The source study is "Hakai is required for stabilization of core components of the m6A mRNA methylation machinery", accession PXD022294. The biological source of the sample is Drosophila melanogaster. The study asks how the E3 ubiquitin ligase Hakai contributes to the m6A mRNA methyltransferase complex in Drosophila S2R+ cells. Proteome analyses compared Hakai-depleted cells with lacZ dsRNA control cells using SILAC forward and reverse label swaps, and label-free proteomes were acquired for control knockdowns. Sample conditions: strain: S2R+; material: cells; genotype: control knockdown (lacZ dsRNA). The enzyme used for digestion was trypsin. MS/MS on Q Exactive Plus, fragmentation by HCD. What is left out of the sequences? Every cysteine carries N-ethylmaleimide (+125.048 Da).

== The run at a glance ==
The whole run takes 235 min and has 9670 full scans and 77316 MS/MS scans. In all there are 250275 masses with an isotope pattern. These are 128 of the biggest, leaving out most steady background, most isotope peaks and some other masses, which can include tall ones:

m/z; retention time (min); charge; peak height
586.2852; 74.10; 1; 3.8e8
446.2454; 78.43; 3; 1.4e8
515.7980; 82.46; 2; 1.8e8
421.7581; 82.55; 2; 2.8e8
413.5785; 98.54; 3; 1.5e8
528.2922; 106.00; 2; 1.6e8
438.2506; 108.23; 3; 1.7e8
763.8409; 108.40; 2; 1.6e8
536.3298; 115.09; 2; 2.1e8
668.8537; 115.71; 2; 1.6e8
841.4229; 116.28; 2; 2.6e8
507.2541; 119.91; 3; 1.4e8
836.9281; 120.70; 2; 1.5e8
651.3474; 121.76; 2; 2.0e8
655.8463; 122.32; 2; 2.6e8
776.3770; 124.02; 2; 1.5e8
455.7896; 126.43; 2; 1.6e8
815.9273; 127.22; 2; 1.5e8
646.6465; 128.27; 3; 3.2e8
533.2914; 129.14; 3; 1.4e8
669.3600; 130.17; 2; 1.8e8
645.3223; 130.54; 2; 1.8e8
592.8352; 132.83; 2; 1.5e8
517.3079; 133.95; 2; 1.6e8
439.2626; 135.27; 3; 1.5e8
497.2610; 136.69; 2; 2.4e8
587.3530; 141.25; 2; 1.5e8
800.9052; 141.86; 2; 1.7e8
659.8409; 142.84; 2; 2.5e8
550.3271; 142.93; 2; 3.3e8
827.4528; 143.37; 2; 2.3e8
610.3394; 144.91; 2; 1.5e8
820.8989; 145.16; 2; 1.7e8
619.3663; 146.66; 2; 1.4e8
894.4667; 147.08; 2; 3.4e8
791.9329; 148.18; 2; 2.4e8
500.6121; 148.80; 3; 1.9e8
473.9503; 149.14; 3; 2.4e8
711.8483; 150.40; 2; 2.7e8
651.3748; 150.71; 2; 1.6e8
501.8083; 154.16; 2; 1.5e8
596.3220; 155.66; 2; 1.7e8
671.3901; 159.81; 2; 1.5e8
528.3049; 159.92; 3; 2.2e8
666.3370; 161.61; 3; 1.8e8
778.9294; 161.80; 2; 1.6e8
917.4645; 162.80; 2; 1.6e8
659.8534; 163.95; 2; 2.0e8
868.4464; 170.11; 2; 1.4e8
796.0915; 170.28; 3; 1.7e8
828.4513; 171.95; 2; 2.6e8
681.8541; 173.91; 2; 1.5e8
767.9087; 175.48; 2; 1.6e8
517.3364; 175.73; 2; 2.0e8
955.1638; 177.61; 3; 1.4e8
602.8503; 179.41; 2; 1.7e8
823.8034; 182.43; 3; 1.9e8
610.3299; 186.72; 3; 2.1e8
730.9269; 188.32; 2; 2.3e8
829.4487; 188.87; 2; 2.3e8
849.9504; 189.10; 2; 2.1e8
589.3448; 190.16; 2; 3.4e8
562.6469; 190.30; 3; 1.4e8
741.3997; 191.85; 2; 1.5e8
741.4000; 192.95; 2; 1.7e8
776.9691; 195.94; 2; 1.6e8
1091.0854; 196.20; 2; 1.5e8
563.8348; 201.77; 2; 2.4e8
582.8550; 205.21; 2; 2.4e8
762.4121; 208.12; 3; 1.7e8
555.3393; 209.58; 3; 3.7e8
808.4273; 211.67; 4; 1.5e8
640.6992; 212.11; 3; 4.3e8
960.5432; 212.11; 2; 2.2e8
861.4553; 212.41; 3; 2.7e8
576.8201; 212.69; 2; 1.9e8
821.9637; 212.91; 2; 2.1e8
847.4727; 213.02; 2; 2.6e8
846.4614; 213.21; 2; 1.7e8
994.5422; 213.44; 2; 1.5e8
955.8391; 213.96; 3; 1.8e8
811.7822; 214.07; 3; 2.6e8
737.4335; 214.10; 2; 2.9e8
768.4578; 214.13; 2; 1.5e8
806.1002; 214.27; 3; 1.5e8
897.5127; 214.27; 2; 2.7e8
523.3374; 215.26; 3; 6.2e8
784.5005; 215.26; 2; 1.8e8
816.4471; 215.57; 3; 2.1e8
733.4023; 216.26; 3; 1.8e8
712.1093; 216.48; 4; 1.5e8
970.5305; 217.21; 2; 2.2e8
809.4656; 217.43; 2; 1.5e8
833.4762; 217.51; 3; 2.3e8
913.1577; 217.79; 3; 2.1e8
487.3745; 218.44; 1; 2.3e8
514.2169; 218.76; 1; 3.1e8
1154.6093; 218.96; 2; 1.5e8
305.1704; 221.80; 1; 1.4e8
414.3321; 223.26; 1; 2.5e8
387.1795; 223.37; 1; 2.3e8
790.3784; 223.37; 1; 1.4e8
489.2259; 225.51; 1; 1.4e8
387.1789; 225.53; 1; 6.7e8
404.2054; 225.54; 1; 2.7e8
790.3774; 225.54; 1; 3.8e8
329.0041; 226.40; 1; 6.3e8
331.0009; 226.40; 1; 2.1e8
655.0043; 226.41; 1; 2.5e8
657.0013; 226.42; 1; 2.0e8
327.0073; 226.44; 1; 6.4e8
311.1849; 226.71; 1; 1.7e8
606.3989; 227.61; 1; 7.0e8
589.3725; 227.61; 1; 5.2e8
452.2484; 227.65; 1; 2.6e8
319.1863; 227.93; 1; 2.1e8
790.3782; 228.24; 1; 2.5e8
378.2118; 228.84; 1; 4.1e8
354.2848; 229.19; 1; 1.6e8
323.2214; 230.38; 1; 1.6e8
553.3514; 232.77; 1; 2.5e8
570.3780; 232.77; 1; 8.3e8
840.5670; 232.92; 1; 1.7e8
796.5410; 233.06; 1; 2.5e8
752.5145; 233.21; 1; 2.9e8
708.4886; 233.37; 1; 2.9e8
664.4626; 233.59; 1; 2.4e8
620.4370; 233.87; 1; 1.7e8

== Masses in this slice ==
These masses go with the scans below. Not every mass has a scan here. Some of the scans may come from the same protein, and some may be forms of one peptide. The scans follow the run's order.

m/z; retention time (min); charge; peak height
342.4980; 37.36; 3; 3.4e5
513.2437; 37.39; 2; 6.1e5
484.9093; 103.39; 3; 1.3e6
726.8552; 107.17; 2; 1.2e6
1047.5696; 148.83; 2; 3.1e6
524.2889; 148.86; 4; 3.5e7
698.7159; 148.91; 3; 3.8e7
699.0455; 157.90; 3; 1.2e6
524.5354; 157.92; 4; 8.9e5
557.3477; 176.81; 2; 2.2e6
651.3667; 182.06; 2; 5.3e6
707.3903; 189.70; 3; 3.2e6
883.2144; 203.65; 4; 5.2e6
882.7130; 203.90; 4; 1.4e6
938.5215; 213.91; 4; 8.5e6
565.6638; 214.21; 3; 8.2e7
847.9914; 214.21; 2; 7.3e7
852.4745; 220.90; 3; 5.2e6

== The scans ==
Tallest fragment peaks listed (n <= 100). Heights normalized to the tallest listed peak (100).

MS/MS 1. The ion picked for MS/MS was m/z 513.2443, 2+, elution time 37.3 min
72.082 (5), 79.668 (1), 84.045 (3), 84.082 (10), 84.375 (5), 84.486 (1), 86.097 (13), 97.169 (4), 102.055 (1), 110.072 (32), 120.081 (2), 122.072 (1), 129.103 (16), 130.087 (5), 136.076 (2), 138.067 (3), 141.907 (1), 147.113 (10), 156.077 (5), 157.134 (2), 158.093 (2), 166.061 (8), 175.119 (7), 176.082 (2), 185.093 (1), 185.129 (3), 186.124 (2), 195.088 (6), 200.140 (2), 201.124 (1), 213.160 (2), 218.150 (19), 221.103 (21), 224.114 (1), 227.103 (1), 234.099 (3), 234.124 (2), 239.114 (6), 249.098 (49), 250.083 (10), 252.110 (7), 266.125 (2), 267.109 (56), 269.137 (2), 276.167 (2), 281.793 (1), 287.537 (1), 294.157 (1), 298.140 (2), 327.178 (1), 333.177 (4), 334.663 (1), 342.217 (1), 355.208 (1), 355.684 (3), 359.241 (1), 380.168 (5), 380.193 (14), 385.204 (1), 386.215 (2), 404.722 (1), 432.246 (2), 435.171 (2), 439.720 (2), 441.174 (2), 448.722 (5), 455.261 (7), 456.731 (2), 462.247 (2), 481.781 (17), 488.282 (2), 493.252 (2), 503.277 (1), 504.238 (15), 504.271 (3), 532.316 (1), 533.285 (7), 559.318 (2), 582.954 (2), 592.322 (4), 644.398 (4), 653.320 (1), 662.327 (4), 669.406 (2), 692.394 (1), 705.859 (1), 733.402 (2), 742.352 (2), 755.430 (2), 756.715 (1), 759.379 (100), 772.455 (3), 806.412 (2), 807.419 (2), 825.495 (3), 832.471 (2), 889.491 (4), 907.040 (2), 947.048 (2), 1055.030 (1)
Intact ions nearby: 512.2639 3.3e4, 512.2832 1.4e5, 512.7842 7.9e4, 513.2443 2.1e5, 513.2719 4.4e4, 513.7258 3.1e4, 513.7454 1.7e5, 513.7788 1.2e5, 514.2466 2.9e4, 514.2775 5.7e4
Top hit: EHPEAWTR
Estimated confidence: 99%
Protein: Exportin-1 (emb, Q9TVM2)
Annotation:
175.119: y(1) +R
276.167: y(2) +T
462.247: y(3) +W
533.285: y(4) +A
662.327: y(5) +E
759.379: y(6) +P
380.193: y(6)++
448.722: y(7)++ +H
267.109: b(2) +EH
158.093: y(1)-NH3
742.352: y(6)-NH3
439.720: y(7)-H2O++
249.098: b(2)-H2O
102.055: a(1)
239.114: a(2)
504.238: parent-H2O++
227.103: int. PE
298.140: int. PEA
84.045: E-H2O immonium
110.072: H immonium
Looks chimeric with: HGVVM(+15.99)QALR/2 at m/z 513.78, with b(2) 195.088, b(3) 294.157, y(3) 359.241, y(6) 733.402, y(7) 832.471, y(8) 889.491

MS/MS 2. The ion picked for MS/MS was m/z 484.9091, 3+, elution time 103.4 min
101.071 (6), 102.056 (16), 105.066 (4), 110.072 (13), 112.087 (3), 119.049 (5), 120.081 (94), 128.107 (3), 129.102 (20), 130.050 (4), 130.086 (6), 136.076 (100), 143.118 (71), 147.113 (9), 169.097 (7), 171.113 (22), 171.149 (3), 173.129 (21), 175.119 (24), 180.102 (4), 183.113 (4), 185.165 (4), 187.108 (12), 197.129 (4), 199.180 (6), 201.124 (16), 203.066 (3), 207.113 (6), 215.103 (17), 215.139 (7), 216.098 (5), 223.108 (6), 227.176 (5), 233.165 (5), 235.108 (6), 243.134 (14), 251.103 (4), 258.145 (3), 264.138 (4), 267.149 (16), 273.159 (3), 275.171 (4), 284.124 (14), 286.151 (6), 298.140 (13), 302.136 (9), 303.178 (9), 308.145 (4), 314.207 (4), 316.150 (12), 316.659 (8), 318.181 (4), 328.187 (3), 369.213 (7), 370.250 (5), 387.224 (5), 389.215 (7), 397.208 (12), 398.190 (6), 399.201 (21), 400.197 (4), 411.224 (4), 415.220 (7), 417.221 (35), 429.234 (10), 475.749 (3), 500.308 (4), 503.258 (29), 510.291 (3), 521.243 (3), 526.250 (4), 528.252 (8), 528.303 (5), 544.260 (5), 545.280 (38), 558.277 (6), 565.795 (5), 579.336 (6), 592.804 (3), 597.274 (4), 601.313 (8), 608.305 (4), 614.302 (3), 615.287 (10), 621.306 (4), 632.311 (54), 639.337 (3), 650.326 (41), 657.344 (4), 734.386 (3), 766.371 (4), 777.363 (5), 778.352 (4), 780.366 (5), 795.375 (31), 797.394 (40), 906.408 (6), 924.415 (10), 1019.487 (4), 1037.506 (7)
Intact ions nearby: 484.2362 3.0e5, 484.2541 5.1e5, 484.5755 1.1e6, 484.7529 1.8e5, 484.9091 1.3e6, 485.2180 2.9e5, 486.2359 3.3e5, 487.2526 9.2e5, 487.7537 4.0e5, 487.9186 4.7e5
Top hit: VDSILEYSQNQR isolated at M+1
Estimated confidence: 99%
Protein: Exportin-1 (emb, Q9TVM2)
Annotation:
175.119: y(1) +R
303.178: y(2) +Q
417.221: y(3) +N
545.280: y(4) +Q
632.311: y(5) +S
316.659: y(5)++
795.375: y(6) +Y
398.190: y(6)++
924.415: y(7) +E
1037.506: y(8) +L
215.103: b(2) +VD
302.136: b(3) +S
415.220: b(4) +I
528.303: b(5) +L
657.344: b(6) +E
286.151: y(2)-NH3
400.197: y(3)-NH3
528.252: y(4)-NH3
614.302: y(5)-H2O
615.287: y(5)-NH3
308.145: y(5)-NH3++
777.363: y(6)-H2O
778.352: y(6)-NH3
906.408: y(7)-H2O
1019.487: y(8)-H2O
284.124: b(3)-H2O
397.208: b(4)-H2O
510.291: b(5)-H2O
639.337: b(6)-H2O
187.108: a(2)
387.224: a(4)
500.308: a(5)
298.140: int. DSI-H2O
314.207: int. SIL
316.150: int. DSI
429.234: int. DSIL
101.071: Q immonium
102.056: E immonium
112.087: R-NH3 immonium
136.076: Y immonium

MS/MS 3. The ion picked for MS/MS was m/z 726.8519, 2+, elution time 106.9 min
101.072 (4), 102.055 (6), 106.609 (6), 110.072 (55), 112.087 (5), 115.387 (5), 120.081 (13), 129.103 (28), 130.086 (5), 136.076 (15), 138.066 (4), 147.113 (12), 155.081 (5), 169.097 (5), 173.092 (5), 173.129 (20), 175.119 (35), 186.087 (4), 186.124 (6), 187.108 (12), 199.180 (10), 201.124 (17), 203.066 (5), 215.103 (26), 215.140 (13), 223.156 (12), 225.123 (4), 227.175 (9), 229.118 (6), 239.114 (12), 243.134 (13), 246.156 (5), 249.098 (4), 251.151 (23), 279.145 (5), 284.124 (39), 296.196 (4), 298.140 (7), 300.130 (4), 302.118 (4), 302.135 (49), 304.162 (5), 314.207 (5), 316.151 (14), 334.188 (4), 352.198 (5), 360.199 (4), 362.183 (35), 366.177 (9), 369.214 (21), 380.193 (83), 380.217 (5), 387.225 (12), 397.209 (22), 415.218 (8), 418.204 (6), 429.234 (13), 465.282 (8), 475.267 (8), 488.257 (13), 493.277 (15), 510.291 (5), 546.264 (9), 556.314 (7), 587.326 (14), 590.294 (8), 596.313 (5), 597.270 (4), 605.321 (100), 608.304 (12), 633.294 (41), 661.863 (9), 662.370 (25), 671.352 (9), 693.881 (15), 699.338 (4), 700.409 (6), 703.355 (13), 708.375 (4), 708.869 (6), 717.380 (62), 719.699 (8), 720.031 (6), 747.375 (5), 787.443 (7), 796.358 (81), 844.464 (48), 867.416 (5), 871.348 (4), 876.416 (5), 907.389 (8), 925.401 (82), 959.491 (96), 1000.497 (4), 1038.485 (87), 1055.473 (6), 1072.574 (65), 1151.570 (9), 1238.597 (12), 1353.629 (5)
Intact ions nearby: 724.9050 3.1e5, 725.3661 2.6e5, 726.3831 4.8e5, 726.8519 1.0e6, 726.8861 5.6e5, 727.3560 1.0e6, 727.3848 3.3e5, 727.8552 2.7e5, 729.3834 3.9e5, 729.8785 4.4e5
Top hit: VDSILEYSQNQ(+0.98)R
Estimated confidence: 98%
Protein: Exportin-1 (emb, Q9TVM2)
Annotation:
175.119: y(1) +R
304.162: y(2) +Q(+0.98)
418.204: y(3) +N
546.264: y(4) +Q
633.294: y(5) +S
796.358: y(6) +Y
925.401: y(7) +E
1038.485: y(8) +L
1151.570: y(9) +I
1238.597: y(10) +S
1353.629: y(11) +D
215.103: b(2) +VD
302.135: b(3) +S
415.218: b(4) +I
907.389: y(7)-H2O
284.124: b(3)-H2O
397.209: b(4)-H2O
510.291: b(5)-H2O
187.108: a(2)
387.225: a(4)
296.196: int. SIL-H2O
298.140: int. DSI-H2O
314.207: int. SIL
316.151: int. DSI
429.234: int. DSIL
101.072: Q immonium
102.055: E immonium
112.087: R-NH3 immonium
136.076: Y immonium

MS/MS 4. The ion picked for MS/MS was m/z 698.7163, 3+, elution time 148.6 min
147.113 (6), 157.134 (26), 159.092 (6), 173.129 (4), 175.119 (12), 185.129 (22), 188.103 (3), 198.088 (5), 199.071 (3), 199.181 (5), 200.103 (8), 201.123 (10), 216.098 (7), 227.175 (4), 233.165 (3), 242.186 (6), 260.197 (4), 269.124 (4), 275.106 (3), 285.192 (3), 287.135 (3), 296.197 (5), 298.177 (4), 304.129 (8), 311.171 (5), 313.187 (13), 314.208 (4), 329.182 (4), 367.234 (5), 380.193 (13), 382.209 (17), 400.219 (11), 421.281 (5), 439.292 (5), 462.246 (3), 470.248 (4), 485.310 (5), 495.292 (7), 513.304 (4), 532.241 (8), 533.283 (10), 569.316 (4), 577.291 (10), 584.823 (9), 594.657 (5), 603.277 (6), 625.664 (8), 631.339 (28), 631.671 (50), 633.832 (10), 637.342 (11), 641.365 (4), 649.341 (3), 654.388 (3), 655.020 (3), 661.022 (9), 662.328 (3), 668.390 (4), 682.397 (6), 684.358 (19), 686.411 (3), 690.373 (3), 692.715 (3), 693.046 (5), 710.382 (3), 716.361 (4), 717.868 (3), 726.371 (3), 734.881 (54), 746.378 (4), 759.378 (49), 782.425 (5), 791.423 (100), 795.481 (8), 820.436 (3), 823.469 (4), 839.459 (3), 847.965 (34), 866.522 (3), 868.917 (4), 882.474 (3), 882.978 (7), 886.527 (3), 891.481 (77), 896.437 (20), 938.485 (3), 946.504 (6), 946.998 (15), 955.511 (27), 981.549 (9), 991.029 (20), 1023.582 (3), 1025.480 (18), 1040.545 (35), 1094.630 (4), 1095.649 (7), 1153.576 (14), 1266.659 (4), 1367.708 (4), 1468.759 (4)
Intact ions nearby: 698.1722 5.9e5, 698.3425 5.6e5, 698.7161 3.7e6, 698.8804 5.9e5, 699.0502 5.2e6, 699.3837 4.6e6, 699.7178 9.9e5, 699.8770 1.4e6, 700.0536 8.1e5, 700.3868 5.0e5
Relative to scan 1, the neutral mass is about 1068.65 Da heavier. The peaks in common include scan 1's y(1), y(3), y(4), y(5), y(6) and y(6)++.
Top hit: LAQSILTTLKEHPEAWTR
Estimated confidence: 99%
Protein: Exportin-1 (emb, Q9TVM2)
Annotation:
175.119: y(1) +R
462.246: y(3) +WT
533.283: y(4) +A
662.328: y(5) +E
759.378: y(6) +P
380.193: y(6)++
896.437: y(7) +H
1025.480: y(8) +E
1153.576: y(9) +K
577.291: y(9)++
1266.659: y(10) +L
633.832: y(10)++
1367.708: y(11) +T
684.358: y(11)++
1468.759: y(12) +T
734.881: y(12)++
791.423: y(13)++ +L
847.965: y(14)++ +I
891.481: y(15)++ +S
594.657: y(15)+++
955.511: y(16)++ +Q
637.342: y(16)+++
991.029: y(17)++ +A
661.022: y(17)+++
185.129: b(2) +LA
313.187: b(3) +Q
400.219: b(4) +S
513.304: b(5) +I
668.390: b(12)++
726.371: y(12)-NH3++
782.425: y(13)-H2O++
839.459: y(14)-NH3++
882.474: y(15)-H2O++
946.504: y(16)-H2O++
946.998: y(16)-NH3++
382.209: b(4)-H2O
495.292: b(5)-H2O
157.134: a(2)
285.192: a(3)
485.310: a(5)
692.715: parent-H2O+++
693.046: parent-NH3+++
173.129: int. SI-CO
188.103: int. QS-CO
198.088: int. QS-H2O
199.181: int. IL-CO
200.103: int. AQ
201.123: int. SI
216.098: int. QS
227.175: int. IL
242.186: int. LK
269.124: int. AQS-H2O
287.135: int. AQS
296.197: int. SIL-H2O
311.171: int. QSI-H2O
314.208: int. SIL
329.182: int. QSI
159.092: W immonium

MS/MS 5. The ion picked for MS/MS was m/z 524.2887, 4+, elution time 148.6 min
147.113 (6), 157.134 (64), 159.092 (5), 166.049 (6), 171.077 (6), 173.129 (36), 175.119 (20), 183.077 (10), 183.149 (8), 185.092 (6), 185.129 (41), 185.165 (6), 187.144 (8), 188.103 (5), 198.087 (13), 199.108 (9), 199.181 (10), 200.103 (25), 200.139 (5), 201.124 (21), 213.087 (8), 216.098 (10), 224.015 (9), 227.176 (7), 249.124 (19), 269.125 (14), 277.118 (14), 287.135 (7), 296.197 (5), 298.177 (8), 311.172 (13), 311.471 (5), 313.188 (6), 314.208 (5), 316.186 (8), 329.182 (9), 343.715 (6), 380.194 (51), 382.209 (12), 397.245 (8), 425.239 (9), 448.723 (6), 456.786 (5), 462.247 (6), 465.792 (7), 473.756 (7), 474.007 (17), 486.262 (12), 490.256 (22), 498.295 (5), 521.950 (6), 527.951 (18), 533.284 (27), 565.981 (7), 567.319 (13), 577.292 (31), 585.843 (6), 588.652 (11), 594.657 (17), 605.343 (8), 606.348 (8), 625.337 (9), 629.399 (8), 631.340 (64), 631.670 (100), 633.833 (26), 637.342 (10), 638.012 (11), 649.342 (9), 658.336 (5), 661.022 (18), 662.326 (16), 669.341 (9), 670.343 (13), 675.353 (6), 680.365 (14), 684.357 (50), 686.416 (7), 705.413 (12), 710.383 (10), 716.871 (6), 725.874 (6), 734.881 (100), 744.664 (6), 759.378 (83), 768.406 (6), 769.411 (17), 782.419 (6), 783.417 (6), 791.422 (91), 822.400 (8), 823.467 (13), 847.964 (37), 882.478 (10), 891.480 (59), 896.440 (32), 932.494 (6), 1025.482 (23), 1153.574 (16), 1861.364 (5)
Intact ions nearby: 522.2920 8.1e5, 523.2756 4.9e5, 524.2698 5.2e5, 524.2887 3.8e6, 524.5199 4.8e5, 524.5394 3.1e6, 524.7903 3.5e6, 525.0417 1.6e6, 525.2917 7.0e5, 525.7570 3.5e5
Same neutral mass as scan 4, at another charge and at about the same time. Recurring here: scan 4's y(11)++, y(12)++, y(13)++, y(14)++, y(15)++, y(15)+++, y(16)+++ and y(17)+++.
Top hit: LAQSILTTLKEHPEAWTR
Estimated confidence: 99%
Protein: Exportin-1 (emb, Q9TVM2)
Annotation:
175.119: y(1) +R
462.247: y(3) +WT
533.284: y(4) +A
662.326: y(5) +E
759.378: y(6) +P
380.194: y(6)++
896.440: y(7) +H
448.723: y(7)++
1025.482: y(8) +E
1153.574: y(9) +K
577.292: y(9)++
633.833: y(10)++ +L
684.357: y(11)++ +T
734.881: y(12)++ +T
490.256: y(12)+++
791.422: y(13)++ +L
527.951: y(13)+++
847.964: y(14)++ +I
891.480: y(15)++ +S
594.657: y(15)+++
637.342: y(16)+++ +Q
661.022: y(17)+++ +A
185.129: b(2) +LA
313.188: b(3) +Q
675.353: y(11)-H2O++
725.874: y(12)-H2O++
782.419: y(13)-H2O++
882.478: y(15)-H2O++
382.209: b(4)-H2O
157.134: a(2)
173.129: int. SI-CO
188.103: int. QS-CO
198.087: int. QS-H2O
199.181: int. IL-CO
200.103: int. AQ
201.124: int. SI
216.098: int. QS
227.176: int. IL
269.125: int. AQS-H2O
287.135: int. AQS
296.197: int. SIL-H2O
298.177: int. LTT-H2O
311.172: int. QSI-H2O
314.208: int. SIL
316.186: int. LTT
329.182: int. QSI
159.092: W immonium

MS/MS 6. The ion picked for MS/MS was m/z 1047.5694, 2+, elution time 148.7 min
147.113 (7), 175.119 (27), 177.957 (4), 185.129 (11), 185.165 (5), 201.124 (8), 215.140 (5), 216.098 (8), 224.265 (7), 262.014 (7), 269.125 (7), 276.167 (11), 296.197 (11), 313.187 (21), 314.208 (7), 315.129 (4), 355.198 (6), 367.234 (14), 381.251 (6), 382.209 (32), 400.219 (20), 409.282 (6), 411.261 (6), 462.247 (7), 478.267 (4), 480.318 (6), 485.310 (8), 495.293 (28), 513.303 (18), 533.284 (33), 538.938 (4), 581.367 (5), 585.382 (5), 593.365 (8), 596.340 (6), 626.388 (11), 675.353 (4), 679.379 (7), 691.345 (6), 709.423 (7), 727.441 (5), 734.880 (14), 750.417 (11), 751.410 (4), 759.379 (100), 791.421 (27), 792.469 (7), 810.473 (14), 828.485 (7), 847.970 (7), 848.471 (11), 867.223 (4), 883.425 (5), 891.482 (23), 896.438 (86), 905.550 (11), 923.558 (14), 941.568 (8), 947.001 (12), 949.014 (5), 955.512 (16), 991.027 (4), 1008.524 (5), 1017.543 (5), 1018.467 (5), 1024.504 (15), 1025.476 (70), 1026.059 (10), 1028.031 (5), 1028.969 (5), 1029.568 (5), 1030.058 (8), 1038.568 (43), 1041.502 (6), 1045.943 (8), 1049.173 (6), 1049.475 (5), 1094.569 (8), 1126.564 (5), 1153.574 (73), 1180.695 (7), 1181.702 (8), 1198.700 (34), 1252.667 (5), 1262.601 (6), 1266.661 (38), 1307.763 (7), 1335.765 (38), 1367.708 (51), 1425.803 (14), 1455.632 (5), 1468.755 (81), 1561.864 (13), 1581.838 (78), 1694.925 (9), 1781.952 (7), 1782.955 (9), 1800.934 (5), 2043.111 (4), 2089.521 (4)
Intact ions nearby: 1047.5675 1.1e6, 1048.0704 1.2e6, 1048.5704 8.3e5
The same neutral mass as scan 5, in a different charge state and at about the same time. The peaks in common include that scan's y(6), y(7), y(8), y(9), y(12)++, y(13)++, y(14)++ and y(15)++.
Top hit: LAQSILTTLKEHPEAWTR
Estimated confidence: 99%
Protein: Exportin-1 (emb, Q9TVM2)
Annotation:
175.119: y(1) +R
276.167: y(2) +T
462.247: y(3) +W
533.284: y(4) +A
759.379: y(6) +PE
896.438: y(7) +H
1025.476: y(8) +E
1153.574: y(9) +K
1266.661: y(10) +L
1367.708: y(11) +T
1468.755: y(12) +T
734.880: y(12)++
1581.838: y(13) +L
791.421: y(13)++
1694.925: y(14) +I
847.970: y(14)++
1781.952: y(15) +S
891.482: y(15)++
955.512: y(16)++ +Q
991.027: y(17)++ +A
185.129: b(2) +LA
313.187: b(3) +Q
400.219: b(4) +S
513.303: b(5) +I
626.388: b(6) +L
727.441: b(7) +T
828.485: b(8) +T
941.568: b(9) +L
1198.700: b(11) +KE
1335.765: b(12) +H
1561.864: b(14) +PE
675.353: y(11)-H2O++
947.001: y(16)-NH3++
382.209: b(4)-H2O
495.293: b(5)-H2O
709.423: b(7)-H2O
810.473: b(8)-H2O
923.558: b(9)-H2O
1180.695: b(11)-H2O
485.310: a(5)
1307.763: a(12)
1038.568: parent-H2O++
201.124: int. SI
215.140: int. LT
216.098: int. QS
296.197: int. SIL-H2O
314.208: int. SIL
848.471: y(14)++ M+1
1181.702: b(11)-H2O M+1
1782.955: y(15) M+1

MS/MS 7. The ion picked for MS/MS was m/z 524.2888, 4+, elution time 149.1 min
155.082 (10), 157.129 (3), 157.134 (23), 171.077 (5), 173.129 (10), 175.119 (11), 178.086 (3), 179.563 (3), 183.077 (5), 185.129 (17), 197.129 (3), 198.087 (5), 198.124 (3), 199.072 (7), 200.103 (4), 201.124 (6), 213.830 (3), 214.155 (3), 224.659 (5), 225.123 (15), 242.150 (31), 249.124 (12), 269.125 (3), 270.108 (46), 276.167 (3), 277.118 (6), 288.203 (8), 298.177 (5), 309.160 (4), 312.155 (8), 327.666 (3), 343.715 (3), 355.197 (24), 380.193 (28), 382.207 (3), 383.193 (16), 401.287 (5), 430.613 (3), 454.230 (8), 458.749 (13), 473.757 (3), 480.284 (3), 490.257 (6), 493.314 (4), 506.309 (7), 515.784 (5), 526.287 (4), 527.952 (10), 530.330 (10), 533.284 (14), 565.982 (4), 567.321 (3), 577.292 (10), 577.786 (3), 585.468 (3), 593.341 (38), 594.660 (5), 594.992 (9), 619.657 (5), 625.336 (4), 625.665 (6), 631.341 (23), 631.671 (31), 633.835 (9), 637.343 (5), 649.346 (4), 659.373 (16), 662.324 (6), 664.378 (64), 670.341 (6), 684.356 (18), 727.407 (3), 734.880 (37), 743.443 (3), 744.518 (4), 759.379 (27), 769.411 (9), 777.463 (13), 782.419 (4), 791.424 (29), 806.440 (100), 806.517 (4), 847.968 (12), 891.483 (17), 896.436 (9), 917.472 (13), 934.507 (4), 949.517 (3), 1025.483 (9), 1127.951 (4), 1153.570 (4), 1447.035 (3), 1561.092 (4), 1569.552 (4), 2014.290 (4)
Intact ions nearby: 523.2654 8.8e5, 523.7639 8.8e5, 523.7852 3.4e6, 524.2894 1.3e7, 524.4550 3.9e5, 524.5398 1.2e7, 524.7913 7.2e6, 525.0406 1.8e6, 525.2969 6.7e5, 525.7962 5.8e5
The same precursor as scan 5 and at about the same time. Shared peaks include that scan's y(12)++, y(12)+++, y(13)++, y(13)+++, y(14)++, y(15)++, y(15)+++ and y(16)+++.
Top hit: LAQSILTTLKEHPEAWTR
Estimated confidence: 99%
Protein: Exportin-1 (emb, Q9TVM2)
Annotation:
175.119: y(1) +R
276.167: y(2) +T
533.284: y(4) +AW
662.324: y(5) +E
759.379: y(6) +P
380.193: y(6)++
896.436: y(7) +H
1025.483: y(8) +E
1153.570: y(9) +K
577.292: y(9)++
633.835: y(10)++ +L
684.356: y(11)++ +T
734.880: y(12)++ +T
490.257: y(12)+++
791.424: y(13)++ +L
527.952: y(13)+++
847.968: y(14)++ +I
891.483: y(15)++ +S
594.660: y(15)+++
637.343: y(16)+++ +Q
185.129: b(2) +LA
782.419: y(13)-H2O++
382.207: b(4)-H2O
383.193: b(4)-NH3
157.134: a(2)
594.992: y(15)+++ M+1

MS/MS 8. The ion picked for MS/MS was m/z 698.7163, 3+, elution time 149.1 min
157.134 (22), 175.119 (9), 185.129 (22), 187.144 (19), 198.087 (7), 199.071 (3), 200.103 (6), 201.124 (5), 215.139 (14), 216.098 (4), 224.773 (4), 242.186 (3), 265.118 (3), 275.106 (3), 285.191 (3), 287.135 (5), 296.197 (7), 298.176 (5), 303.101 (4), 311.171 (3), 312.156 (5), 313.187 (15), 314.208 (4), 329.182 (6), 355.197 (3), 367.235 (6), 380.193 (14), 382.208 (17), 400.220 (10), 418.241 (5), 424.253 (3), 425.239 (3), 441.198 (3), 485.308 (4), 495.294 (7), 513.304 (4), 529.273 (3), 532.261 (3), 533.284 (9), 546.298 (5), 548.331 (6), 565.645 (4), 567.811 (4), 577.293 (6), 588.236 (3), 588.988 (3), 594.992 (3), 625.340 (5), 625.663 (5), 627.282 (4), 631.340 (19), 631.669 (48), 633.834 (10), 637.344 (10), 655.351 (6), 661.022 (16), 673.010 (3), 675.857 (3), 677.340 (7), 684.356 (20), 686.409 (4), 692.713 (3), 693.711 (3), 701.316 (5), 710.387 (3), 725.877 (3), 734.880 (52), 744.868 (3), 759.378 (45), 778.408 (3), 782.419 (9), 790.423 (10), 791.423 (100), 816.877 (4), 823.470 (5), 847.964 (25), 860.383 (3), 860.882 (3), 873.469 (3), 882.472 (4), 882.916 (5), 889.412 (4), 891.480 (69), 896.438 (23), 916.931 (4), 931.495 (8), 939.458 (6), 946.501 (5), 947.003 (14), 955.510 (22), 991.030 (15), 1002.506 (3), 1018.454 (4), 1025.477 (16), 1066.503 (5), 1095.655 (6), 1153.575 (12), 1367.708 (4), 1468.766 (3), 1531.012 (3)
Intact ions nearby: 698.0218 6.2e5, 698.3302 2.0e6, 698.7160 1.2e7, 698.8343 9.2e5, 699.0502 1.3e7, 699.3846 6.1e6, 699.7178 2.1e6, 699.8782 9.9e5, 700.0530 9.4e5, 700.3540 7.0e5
The same precursor as scan 4 and at about the same time. Recurring here: that scan's y(12)++, y(13)++, y(14)++, y(15)++, y(16)++, y(16)+++, y(17)++ and y(17)+++.
Top hit: LAQSILTTLKEHPEAWTR
Estimated confidence: 99%
Protein: Exportin-1 (emb, Q9TVM2)
Annotation:
175.119: y(1) +R
533.284: y(4) +AWT
759.378: y(6) +PE
380.193: y(6)++
896.438: y(7) +H
1025.477: y(8) +E
1153.575: y(9) +K
577.293: y(9)++
633.834: y(10)++ +L
1367.708: y(11) +T
684.356: y(11)++
1468.766: y(12) +T
734.880: y(12)++
791.423: y(13)++ +L
847.964: y(14)++ +I
891.480: y(15)++ +S
955.510: y(16)++ +Q
637.344: y(16)+++
991.030: y(17)++ +A
661.022: y(17)+++
185.129: b(2) +LA
313.187: b(3) +Q
400.220: b(4) +S
513.304: b(5) +I
725.877: y(12)-H2O++
782.419: y(13)-H2O++
882.472: y(15)-H2O++
946.501: y(16)-H2O++
947.003: y(16)-NH3++
382.208: b(4)-H2O
495.294: b(5)-H2O
157.134: a(2)
285.191: a(3)
485.308: a(5)
692.713: parent-H2O+++
187.144: int. LT-CO
198.087: int. QS-H2O
200.103: int. AQ
201.124: int. SI
215.139: int. LT
216.098: int. QS
242.186: int. LK
287.135: int. AQS
296.197: int. SIL-H2O
311.171: int. QSI-H2O
314.208: int. SIL
329.182: int. QSI

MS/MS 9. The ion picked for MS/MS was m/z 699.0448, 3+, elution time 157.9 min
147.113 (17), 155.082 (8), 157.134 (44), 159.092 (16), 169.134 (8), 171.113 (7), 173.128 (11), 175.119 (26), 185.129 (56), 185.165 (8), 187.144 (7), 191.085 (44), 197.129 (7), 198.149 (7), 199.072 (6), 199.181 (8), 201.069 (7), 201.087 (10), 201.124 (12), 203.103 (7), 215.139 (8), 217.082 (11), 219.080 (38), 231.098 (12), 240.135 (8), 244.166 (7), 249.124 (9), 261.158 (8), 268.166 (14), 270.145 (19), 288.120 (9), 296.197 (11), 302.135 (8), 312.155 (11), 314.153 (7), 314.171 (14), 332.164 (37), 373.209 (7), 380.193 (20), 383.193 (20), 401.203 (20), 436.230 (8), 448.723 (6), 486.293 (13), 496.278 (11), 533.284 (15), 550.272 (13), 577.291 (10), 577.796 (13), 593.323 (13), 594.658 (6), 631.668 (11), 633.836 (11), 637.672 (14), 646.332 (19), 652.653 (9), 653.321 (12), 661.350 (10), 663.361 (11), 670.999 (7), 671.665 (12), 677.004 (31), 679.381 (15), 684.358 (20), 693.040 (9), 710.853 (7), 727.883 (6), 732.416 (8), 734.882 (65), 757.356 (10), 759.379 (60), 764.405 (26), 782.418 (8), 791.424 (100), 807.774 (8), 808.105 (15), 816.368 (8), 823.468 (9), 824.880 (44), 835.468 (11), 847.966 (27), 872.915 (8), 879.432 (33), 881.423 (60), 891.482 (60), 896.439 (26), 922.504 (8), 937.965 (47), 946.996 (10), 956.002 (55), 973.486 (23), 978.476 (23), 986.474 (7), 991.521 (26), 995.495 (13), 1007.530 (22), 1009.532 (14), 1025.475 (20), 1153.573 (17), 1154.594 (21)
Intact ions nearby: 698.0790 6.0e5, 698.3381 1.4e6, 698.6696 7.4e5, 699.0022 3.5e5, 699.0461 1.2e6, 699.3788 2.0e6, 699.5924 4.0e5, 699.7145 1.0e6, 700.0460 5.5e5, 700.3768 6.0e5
Relative to scan 4, the neutral mass is about 0.99 Da heavier. Shared peaks include scan 4's y(9)++, y(10)++, y(11)++, y(12)++, y(13)++, y(14)++, y(15)++ and y(15)+++. Moved by the same mass, divided by the ion's charge: scan 4's b(3) to 314.171, b(4) to 401.203, y(16)++ to 956.002, y(16)+++ to 637.672, y(17)++ to 991.521.
Top hit: LAQ(+0.98)SILTTLKEHPEAWTR
Estimated confidence: 99%
Protein: Exportin-1 (emb, Q9TVM2)
Annotation:
175.119: y(1) +R
533.284: y(4) +AWT
759.379: y(6) +PE
380.193: y(6)++
896.439: y(7) +H
448.723: y(7)++
1025.475: y(8) +E
1153.573: y(9) +K
577.291: y(9)++
633.836: y(10)++ +L
684.358: y(11)++ +T
734.882: y(12)++ +T
791.424: y(13)++ +L
847.966: y(14)++ +I
891.482: y(15)++ +S
594.658: y(15)+++
956.002: y(16)++ +Q(+0.98)
637.672: y(16)+++
991.521: y(17)++ +A
661.350: y(17)+++
185.129: b(2) +LA
314.171: b(3) +Q(+0.98)
401.203: b(4) +S
782.418: y(13)-H2O++
946.996: y(16)-H2O++
383.193: b(4)-H2O
496.278: b(5)-H2O
157.134: a(2)
373.209: a(4)
693.040: parent-H2O+++
173.128: int. SI-CO
187.144: int. LT-CO
197.129: int. LT-H2O
199.072: int. Q(+0.98)S-H2O
201.087: int. AQ(+0.98)
201.124: int. SI
203.103: int. TT
215.139: int. LT
217.082: int. Q(+0.98)S
288.120: int. AQ(+0.98)S
159.092: W immonium
577.796: y(9)++ M+1

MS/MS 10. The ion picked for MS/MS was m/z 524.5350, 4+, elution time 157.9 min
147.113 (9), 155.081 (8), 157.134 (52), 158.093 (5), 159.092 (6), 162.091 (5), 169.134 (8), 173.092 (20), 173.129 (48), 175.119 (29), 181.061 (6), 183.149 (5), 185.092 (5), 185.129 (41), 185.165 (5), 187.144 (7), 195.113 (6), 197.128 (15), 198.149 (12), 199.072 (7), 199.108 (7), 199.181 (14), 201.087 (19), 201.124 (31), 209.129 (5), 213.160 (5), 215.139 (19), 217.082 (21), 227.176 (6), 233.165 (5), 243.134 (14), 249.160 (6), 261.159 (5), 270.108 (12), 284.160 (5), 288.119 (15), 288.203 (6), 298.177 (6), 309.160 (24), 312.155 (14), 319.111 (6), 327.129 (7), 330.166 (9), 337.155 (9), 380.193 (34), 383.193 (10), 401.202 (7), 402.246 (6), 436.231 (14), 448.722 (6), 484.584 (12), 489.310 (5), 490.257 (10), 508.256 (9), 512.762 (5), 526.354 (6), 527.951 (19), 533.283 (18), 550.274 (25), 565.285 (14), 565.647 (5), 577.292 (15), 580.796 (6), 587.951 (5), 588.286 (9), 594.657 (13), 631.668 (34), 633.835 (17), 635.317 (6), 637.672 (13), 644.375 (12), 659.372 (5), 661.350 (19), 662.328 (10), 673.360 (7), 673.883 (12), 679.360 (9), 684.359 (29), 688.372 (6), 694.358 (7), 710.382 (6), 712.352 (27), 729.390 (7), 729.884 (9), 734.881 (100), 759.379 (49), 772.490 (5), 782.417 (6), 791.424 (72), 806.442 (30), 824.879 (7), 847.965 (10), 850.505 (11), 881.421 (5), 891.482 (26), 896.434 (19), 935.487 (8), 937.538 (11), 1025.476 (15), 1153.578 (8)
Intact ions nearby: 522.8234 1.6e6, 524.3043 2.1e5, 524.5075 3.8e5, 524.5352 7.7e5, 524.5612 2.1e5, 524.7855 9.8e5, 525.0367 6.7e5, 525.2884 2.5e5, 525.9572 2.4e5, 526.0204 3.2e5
The same neutral mass as scan 9, at another charge and at about the same time. Shared peaks include scan 9's y(11)++, y(12)++, y(13)++, y(14)++, y(15)++, y(15)+++, y(16)+++ and y(17)+++.
Top hit: LAQ(+0.98)SILTTLKEHPEAWTR
Estimated confidence: 98%
Protein: Exportin-1 (emb, Q9TVM2)
Annotation:
175.119: y(1) +R
533.283: y(4) +AWT
662.328: y(5) +E
759.379: y(6) +P
380.193: y(6)++
896.434: y(7) +H
448.722: y(7)++
1025.476: y(8) +E
1153.578: y(9) +K
577.292: y(9)++
633.835: y(10)++ +L
684.359: y(11)++ +T
734.881: y(12)++ +T
490.257: y(12)+++
791.424: y(13)++ +L
527.951: y(13)+++
847.965: y(14)++ +I
565.647: y(14)+++
891.482: y(15)++ +S
594.657: y(15)+++
637.672: y(16)+++ +Q(+0.98)
661.350: y(17)+++ +A
185.129: b(2) +LA
401.202: b(4) +Q(+0.98)S
158.093: y(1)-NH3
782.417: y(13)-H2O++
383.193: b(4)-H2O
157.134: a(2)
173.092: int. AQ(+0.98)-CO
173.129: int. SI-CO
187.144: int. LT-CO
197.128: int. LT-H2O
199.072: int. Q(+0.98)S-H2O
199.181: int. IL-CO
201.087: int. AQ(+0.98)
201.124: int. SI
215.139: int. LT
217.082: int. Q(+0.98)S
227.176: int. IL
270.108: int. AQ(+0.98)S-H2O
288.119: int. AQ(+0.98)S
312.155: int. Q(+0.98)SI-H2O
330.166: int. Q(+0.98)SI
159.092: W immonium

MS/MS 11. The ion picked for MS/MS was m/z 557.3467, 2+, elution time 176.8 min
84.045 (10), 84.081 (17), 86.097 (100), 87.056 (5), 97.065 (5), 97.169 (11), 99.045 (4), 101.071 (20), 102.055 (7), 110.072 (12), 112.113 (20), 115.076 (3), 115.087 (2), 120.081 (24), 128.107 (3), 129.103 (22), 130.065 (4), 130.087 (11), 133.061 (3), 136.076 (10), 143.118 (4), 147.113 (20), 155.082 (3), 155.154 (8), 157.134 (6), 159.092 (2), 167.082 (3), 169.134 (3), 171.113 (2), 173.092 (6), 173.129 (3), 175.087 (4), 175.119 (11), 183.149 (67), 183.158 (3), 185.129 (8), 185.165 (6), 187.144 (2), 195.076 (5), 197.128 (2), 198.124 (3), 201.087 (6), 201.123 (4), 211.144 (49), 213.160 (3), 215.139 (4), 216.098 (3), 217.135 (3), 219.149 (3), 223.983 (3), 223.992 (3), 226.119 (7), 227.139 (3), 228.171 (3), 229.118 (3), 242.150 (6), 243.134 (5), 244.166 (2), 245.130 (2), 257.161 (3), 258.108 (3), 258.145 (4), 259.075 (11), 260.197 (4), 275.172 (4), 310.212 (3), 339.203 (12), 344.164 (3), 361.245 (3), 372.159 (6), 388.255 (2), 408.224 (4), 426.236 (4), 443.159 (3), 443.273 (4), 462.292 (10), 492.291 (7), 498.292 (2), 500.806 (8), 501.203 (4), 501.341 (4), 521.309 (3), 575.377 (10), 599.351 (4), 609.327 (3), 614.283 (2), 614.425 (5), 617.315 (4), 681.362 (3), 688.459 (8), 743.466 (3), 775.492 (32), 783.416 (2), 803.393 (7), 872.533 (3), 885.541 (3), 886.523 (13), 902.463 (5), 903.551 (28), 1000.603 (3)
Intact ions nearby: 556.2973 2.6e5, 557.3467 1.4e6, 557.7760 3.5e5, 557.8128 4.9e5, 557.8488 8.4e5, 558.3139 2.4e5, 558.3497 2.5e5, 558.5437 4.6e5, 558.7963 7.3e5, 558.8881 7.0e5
Top hit: unknown

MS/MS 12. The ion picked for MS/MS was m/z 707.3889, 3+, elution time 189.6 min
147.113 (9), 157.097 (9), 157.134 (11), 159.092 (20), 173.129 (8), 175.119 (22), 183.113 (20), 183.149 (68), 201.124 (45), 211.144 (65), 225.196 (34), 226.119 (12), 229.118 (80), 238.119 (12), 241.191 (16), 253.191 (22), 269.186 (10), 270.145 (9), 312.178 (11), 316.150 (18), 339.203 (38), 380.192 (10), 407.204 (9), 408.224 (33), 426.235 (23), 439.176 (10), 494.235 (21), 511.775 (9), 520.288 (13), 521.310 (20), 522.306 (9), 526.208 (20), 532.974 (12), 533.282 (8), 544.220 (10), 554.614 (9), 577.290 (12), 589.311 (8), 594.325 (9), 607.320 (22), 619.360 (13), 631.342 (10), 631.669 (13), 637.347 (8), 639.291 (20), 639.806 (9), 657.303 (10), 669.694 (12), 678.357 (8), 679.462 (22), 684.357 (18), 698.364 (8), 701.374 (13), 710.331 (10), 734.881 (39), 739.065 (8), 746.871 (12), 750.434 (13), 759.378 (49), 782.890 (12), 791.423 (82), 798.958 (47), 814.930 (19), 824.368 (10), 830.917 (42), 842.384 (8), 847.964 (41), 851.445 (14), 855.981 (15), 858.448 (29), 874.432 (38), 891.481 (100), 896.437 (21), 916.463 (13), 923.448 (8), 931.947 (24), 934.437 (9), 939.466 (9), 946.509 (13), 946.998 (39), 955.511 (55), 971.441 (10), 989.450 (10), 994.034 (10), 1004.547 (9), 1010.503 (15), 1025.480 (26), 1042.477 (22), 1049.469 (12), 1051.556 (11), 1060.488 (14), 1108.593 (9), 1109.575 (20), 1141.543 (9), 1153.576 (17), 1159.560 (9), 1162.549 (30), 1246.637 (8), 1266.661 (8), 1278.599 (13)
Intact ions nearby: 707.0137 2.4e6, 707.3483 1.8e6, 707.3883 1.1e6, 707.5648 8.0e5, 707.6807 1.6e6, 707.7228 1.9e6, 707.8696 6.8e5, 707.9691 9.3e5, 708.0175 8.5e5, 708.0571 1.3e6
Against scan 4, the neutral mass is about 26.02 Da heavier. Shared peaks include scan 4's y(10), y(11)++, y(12)++, y(13)++, y(14)++, y(15)++, y(16)++ and y(16)+++. Moved by the same mass: scan 4's b(2) to 211.144, b(3) to 339.203, b(4) to 426.235.
Top hit: (+26.02)-LAQSILTTLKEHPEAWTR
Estimated confidence: 85%
Protein: Exportin-1 (emb, Q9TVM2)
Annotation:
175.119: y(1) +R
533.282: y(4) +AWT
759.378: y(6) +PE
380.192: y(6)++
896.437: y(7) +H
1025.480: y(8) +E
1153.576: y(9) +K
577.290: y(9)++
1266.661: y(10) +L
684.357: y(11)++ +T
734.881: y(12)++ +T
791.423: y(13)++ +L
847.964: y(14)++ +I
891.481: y(15)++ +S
955.511: y(16)++ +Q
637.347: y(16)+++
211.144: b(2) +(+26.02)-LA
339.203: b(3) +Q
426.235: b(4) +S
946.509: y(16)-H2O++
946.998: y(16)-NH3++
408.224: b(4)-H2O
521.310: b(5)-H2O
183.149: a(2)
173.129: int. SI-CO
183.113: int. SI-H2O
201.124: int. SI
159.092: W immonium

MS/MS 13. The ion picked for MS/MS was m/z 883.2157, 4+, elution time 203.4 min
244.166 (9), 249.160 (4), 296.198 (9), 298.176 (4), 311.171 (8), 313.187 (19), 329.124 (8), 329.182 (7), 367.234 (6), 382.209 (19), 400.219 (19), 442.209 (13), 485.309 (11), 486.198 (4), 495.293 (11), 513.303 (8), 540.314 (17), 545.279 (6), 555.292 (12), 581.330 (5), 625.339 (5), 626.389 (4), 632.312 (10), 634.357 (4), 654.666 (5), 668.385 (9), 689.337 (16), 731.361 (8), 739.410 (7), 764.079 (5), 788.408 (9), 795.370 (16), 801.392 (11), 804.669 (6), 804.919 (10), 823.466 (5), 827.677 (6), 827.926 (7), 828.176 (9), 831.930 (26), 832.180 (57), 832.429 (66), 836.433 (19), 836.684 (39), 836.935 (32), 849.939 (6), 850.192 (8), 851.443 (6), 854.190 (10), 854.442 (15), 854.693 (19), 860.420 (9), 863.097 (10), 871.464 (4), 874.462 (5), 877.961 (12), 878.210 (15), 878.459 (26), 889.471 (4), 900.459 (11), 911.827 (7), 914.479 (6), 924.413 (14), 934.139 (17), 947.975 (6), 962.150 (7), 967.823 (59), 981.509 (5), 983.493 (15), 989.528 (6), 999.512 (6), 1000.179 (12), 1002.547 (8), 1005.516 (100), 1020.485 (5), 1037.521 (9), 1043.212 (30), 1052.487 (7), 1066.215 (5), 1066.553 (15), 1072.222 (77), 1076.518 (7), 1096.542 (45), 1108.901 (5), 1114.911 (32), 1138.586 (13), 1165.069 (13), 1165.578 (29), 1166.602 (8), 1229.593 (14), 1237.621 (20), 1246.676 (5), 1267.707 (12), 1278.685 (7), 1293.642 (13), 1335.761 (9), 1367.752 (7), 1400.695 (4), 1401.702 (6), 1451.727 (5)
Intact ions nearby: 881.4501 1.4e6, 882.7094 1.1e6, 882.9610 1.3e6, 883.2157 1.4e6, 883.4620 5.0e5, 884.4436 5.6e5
Top hit: LAQSILTTLKEHPEAWTRVDSILEYSQNQR isolated at M+3
Estimated confidence: 99%
Protein: Exportin-1 (emb, Q9TVM2)
Annotation:
545.279: y(4)
632.312: y(5) +S
795.370: y(6) +Y
924.413: y(7) +E
1237.621: y(10) +SIL
1451.727: y(12) +VD
947.975: y(15)++ +WTR
983.493: y(16)++ +A
1096.542: y(18)++ +PE
731.361: y(18)+++
1165.069: y(19)++ +H
1229.593: y(20)++ +E
1293.642: y(21)++ +K
900.459: y(22)+++ +L
1400.695: y(23)++ +T
934.139: y(23)+++
967.823: y(24)+++ +T
1005.516: y(25)+++ +L
1043.212: y(26)+++ +I
1072.222: y(27)+++ +S
1114.911: y(28)+++ +Q
836.433: y(28)++++
1138.586: y(29)+++ +A
854.190: y(29)++++
313.187: b(3) +LAQ
400.219: b(4) +S
513.303: b(5) +I
626.389: b(6) +L
1335.761: b(12)
668.385: b(12)++
764.079: b(20)+++
382.209: b(4)-H2O
495.293: b(5)-H2O
485.309: a(5)
877.961: parent-H2O++++
878.210: parent-NH3++++
311.171: int. QSI-H2O
329.182: int. QSI
836.684: y(28)++++ M+1
836.935: y(28)++++ M+2
854.442: y(29)++++ M+1
854.693: y(29)++++ M+2
878.459: parent-NH3++++ M+1
1165.578: y(19)++ M+1

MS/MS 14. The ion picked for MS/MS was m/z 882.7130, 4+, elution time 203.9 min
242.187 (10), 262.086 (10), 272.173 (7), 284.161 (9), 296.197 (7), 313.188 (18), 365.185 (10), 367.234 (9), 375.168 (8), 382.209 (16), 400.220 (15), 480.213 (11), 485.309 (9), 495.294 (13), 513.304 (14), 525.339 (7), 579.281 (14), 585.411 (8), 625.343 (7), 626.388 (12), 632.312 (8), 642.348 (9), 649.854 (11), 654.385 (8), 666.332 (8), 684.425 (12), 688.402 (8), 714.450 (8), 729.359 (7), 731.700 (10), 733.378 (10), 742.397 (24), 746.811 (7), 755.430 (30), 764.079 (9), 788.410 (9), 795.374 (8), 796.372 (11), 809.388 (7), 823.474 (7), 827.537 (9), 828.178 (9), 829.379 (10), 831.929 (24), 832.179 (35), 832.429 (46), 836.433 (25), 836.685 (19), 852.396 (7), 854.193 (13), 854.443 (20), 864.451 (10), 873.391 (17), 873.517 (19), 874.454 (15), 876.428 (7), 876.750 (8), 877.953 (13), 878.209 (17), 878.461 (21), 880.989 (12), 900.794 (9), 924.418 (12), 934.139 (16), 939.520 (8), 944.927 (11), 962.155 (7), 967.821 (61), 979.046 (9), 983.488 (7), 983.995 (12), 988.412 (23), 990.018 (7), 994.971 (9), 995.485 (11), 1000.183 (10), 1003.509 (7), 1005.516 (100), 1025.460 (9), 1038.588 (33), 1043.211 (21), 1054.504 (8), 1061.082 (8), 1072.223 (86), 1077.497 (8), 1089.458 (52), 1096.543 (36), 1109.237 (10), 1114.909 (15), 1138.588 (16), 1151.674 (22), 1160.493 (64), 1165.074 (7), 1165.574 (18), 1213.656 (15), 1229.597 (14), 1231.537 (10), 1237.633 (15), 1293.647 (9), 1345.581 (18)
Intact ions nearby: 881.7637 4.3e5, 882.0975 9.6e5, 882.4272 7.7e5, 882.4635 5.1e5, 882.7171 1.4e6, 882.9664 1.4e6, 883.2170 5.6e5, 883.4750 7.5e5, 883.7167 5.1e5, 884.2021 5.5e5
Top hit: LAQSILTTLKEHPEAWTRVDSILEYSQNQR isolated at M+1
Estimated confidence: 99%
Protein: Exportin-1 (emb, Q9TVM2)
Annotation:
632.312: y(5)
795.374: y(6) +Y
924.418: y(7) +E
983.488: y(16)++
1096.543: y(18)++ +PE
1165.074: y(19)++ +H
1229.597: y(20)++ +E
1293.647: y(21)++ +K
934.139: y(23)+++ +TL
967.821: y(24)+++ +T
1005.516: y(25)+++ +L
1043.211: y(26)+++ +I
1072.223: y(27)+++ +S
1114.909: y(28)+++ +Q
836.433: y(28)++++
1138.588: y(29)+++ +A
854.193: y(29)++++
313.188: b(3) +LAQ
400.220: b(4) +S
513.304: b(5) +I
626.388: b(6) +L
764.079: b(20)+++
382.209: b(4)-H2O
495.294: b(5)-H2O
485.309: a(5)
878.209: parent-NH3++++
796.372: y(6) M+1
836.685: y(28)++++ M+1
854.443: y(29)++++ M+1
878.461: parent-NH3++++ M+1
983.995: y(16)++ M+1
1165.574: y(19)++ M+1

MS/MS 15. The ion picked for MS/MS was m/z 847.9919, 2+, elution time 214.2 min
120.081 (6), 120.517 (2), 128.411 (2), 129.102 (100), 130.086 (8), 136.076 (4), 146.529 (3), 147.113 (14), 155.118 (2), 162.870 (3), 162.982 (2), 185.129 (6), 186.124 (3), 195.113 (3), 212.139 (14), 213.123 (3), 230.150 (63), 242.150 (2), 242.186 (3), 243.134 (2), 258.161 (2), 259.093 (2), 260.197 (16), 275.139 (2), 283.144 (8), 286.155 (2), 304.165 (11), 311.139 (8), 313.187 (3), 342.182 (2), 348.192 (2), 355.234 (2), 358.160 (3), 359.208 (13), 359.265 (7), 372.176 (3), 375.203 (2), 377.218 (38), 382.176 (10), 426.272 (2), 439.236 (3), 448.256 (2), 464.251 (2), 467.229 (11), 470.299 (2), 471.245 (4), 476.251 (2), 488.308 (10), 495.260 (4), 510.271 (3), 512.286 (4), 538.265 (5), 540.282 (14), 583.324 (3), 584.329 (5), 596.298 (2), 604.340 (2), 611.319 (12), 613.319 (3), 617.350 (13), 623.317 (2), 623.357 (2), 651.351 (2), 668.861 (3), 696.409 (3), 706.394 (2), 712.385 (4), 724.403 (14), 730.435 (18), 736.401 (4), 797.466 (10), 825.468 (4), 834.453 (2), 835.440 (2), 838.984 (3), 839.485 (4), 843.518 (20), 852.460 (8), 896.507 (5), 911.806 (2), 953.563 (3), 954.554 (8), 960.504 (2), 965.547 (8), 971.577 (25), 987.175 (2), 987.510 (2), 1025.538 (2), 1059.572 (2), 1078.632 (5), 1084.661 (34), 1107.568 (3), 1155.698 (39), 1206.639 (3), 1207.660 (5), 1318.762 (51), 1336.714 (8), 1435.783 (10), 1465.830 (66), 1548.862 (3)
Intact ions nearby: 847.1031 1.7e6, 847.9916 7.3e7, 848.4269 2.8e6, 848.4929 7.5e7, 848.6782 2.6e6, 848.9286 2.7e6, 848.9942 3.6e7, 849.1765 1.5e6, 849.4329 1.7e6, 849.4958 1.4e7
Top hit: TKFYALQILEEVIK
Estimated confidence: 99%
Protein: Exportin-1 (emb, Q9TVM2)
Annotation:
147.113: y(1) +K
260.197: y(2) +I
359.265: y(3) +V
488.308: y(4) +E
617.350: y(5) +E
730.435: y(6) +L
843.518: y(7) +I
971.577: y(8) +Q
1084.661: y(9) +L
1155.698: y(10) +A
1318.762: y(11) +Y
1465.830: y(12) +F
797.466: y(13)++ +K
230.150: b(2) +TK
377.218: b(3) +F
540.282: b(4) +Y
611.319: b(5) +A
724.403: b(6) +L
852.460: b(7) +Q
965.547: b(8) +I
1078.632: b(9) +L
604.340: b(10)++ +E
1336.714: b(11) +E
668.861: b(11)++
1435.783: b(12) +V
1548.862: b(13) +I
129.102: y(1)-H2O
130.086: y(1)-NH3
242.186: y(2)-H2O
470.299: y(4)-H2O
953.563: y(8)-H2O
954.554: y(8)-NH3
212.139: b(2)-H2O
213.123: b(2)-NH3
359.208: b(3)-H2O
706.394: b(6)-H2O
834.453: b(7)-H2O
835.440: b(7)-NH3
512.286: a(4)
583.324: a(5)
696.409: a(6)
838.984: parent-H2O++
839.485: parent-NH3++
185.129: int. AL
242.150: int. LQ
243.134: int. LE
259.093: int. EE
283.144: int. FY-CO
311.139: int. FY
313.187: int. ALQ
348.192: int. YAL
355.234: int. LQI
358.160: int. EEV
372.176: int. LEE
382.176: int. FYA
426.272: int. ALQI
439.236: int. KFY
471.245: int. LEEV
476.251: int. YALQ
495.260: int. FYAL
510.271: int. KFYA
120.081: F immonium
136.076: Y immonium

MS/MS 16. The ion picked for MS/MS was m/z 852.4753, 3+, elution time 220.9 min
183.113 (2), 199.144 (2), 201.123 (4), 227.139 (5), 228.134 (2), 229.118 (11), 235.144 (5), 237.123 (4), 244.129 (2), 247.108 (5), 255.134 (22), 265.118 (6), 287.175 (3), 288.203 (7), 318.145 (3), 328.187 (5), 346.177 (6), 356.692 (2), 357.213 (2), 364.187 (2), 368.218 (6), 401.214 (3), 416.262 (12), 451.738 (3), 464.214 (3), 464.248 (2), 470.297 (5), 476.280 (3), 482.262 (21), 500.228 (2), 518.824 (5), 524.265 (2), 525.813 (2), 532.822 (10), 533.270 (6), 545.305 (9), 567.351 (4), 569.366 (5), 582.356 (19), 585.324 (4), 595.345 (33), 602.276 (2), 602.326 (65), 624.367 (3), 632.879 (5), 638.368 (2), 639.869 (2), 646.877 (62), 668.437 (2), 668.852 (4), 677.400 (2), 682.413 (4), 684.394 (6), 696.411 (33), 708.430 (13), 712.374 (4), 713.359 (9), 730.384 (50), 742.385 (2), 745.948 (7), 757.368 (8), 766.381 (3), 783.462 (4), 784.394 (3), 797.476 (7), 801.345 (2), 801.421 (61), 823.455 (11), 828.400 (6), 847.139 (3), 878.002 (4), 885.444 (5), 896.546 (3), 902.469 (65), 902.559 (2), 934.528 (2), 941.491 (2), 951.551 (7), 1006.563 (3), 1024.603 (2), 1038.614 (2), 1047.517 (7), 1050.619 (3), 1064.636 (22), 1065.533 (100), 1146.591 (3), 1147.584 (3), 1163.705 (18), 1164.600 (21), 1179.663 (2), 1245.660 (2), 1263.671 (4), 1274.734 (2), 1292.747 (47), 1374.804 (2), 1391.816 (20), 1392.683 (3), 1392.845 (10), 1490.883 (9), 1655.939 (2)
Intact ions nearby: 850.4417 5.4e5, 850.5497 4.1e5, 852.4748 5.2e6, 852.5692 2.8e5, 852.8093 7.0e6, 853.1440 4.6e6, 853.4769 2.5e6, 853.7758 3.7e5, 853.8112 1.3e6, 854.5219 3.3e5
Top hit: (+26.02)-LDINLLDKIVEVVYTAQGEQLR
Estimated confidence: 75%
Protein: Exportin-1 (emb, Q9TVM2), if the peptide is right
Annotation:
288.203: y(2) +LR
416.262: y(3) +Q
545.305: y(4) +E
602.326: y(5) +G
730.384: y(6) +Q
801.421: y(7) +A
401.214: y(7)++
902.469: y(8) +T
451.738: y(8)++
1065.533: y(9) +Y
533.270: y(9)++
1164.600: y(10) +V
1263.671: y(11) +V
255.134: b(2) +(+26.02)-LD
368.218: b(3) +I
482.262: b(4) +N
595.345: b(5) +L
708.430: b(6) +L
823.455: b(7) +D
951.551: b(8) +K
476.280: b(8)++
1064.636: b(9) +I
532.822: b(9)++
1163.705: b(10) +V
582.356: b(10)++
1292.747: b(11) +E
646.877: b(11)++
1391.816: b(12) +V
696.411: b(12)++
1490.883: b(13) +V
745.948: b(13)++
878.002: b(15)++ +YT
712.374: y(6)-H2O
713.359: y(6)-NH3
356.692: y(6)-H2O++
784.394: y(7)-NH3
885.444: y(8)-NH3
1047.517: y(9)-H2O
524.265: y(9)-H2O++
1146.591: y(10)-H2O
1147.584: y(10)-NH3
1245.660: y(11)-H2O
237.123: b(2)-H2O
464.248: b(4)-H2O
934.528: b(8)-NH3
1274.734: b(11)-H2O
638.368: b(11)-NH3++
227.139: a(2)
567.351: a(5)
199.144: int. VV
201.123: int. DI-CO
228.134: int. IN
229.118: int. DI
244.129: int. DK
247.108: int. YT-H2O
265.118: int. YT
328.187: int. VEV
346.177: int. VYT-H2O
357.213: int. LDK
364.187: int. VYT
464.214: int. YTAQ
470.297: int. LLDK

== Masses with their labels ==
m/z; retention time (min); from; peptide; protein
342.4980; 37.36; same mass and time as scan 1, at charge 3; EHPEAWTR; emb
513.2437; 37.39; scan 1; EHPEAWTR; emb
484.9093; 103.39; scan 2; VDSILEYSQNQR isolated at M+1; emb
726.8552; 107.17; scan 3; VDSILEYSQNQ(+0.98)R; emb
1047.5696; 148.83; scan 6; LAQSILTTLKEHPEAWTR; emb
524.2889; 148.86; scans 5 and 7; LAQSILTTLKEHPEAWTR; emb
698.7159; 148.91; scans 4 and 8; LAQSILTTLKEHPEAWTR; emb
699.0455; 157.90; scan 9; LAQ(+0.98)SILTTLKEHPEAWTR; emb
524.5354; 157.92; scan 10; LAQ(+0.98)SILTTLKEHPEAWTR; emb
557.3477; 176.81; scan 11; not assigned; -
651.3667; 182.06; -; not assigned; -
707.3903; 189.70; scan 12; (+26.02)-LAQSILTTLKEHPEAWTR; emb
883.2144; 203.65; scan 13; LAQSILTTLKEHPEAWTRVDSILEYSQNQR isolated at M+3; emb
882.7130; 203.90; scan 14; LAQSILTTLKEHPEAWTRVDSILEYSQNQR isolated at M+1; emb
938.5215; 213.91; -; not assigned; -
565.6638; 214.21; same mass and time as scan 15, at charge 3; TKFYALQILEEVIK; emb
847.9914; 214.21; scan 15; TKFYALQILEEVIK; emb
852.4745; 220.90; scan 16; (+26.02)-LDINLLDKIVEVVYTAQGEQLR (uncertain); emb, if the peptide is right

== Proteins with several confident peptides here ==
- Scans 1, 2, 3, 4, 5, 6, 7, 8, 9, 10, 12, 13, 14 and 15: 5 peptides of Exportin-1 (emb, Q9TVM2). These scans cover residues 42-85 of its 1063 residues. Scan 16 may belong here too.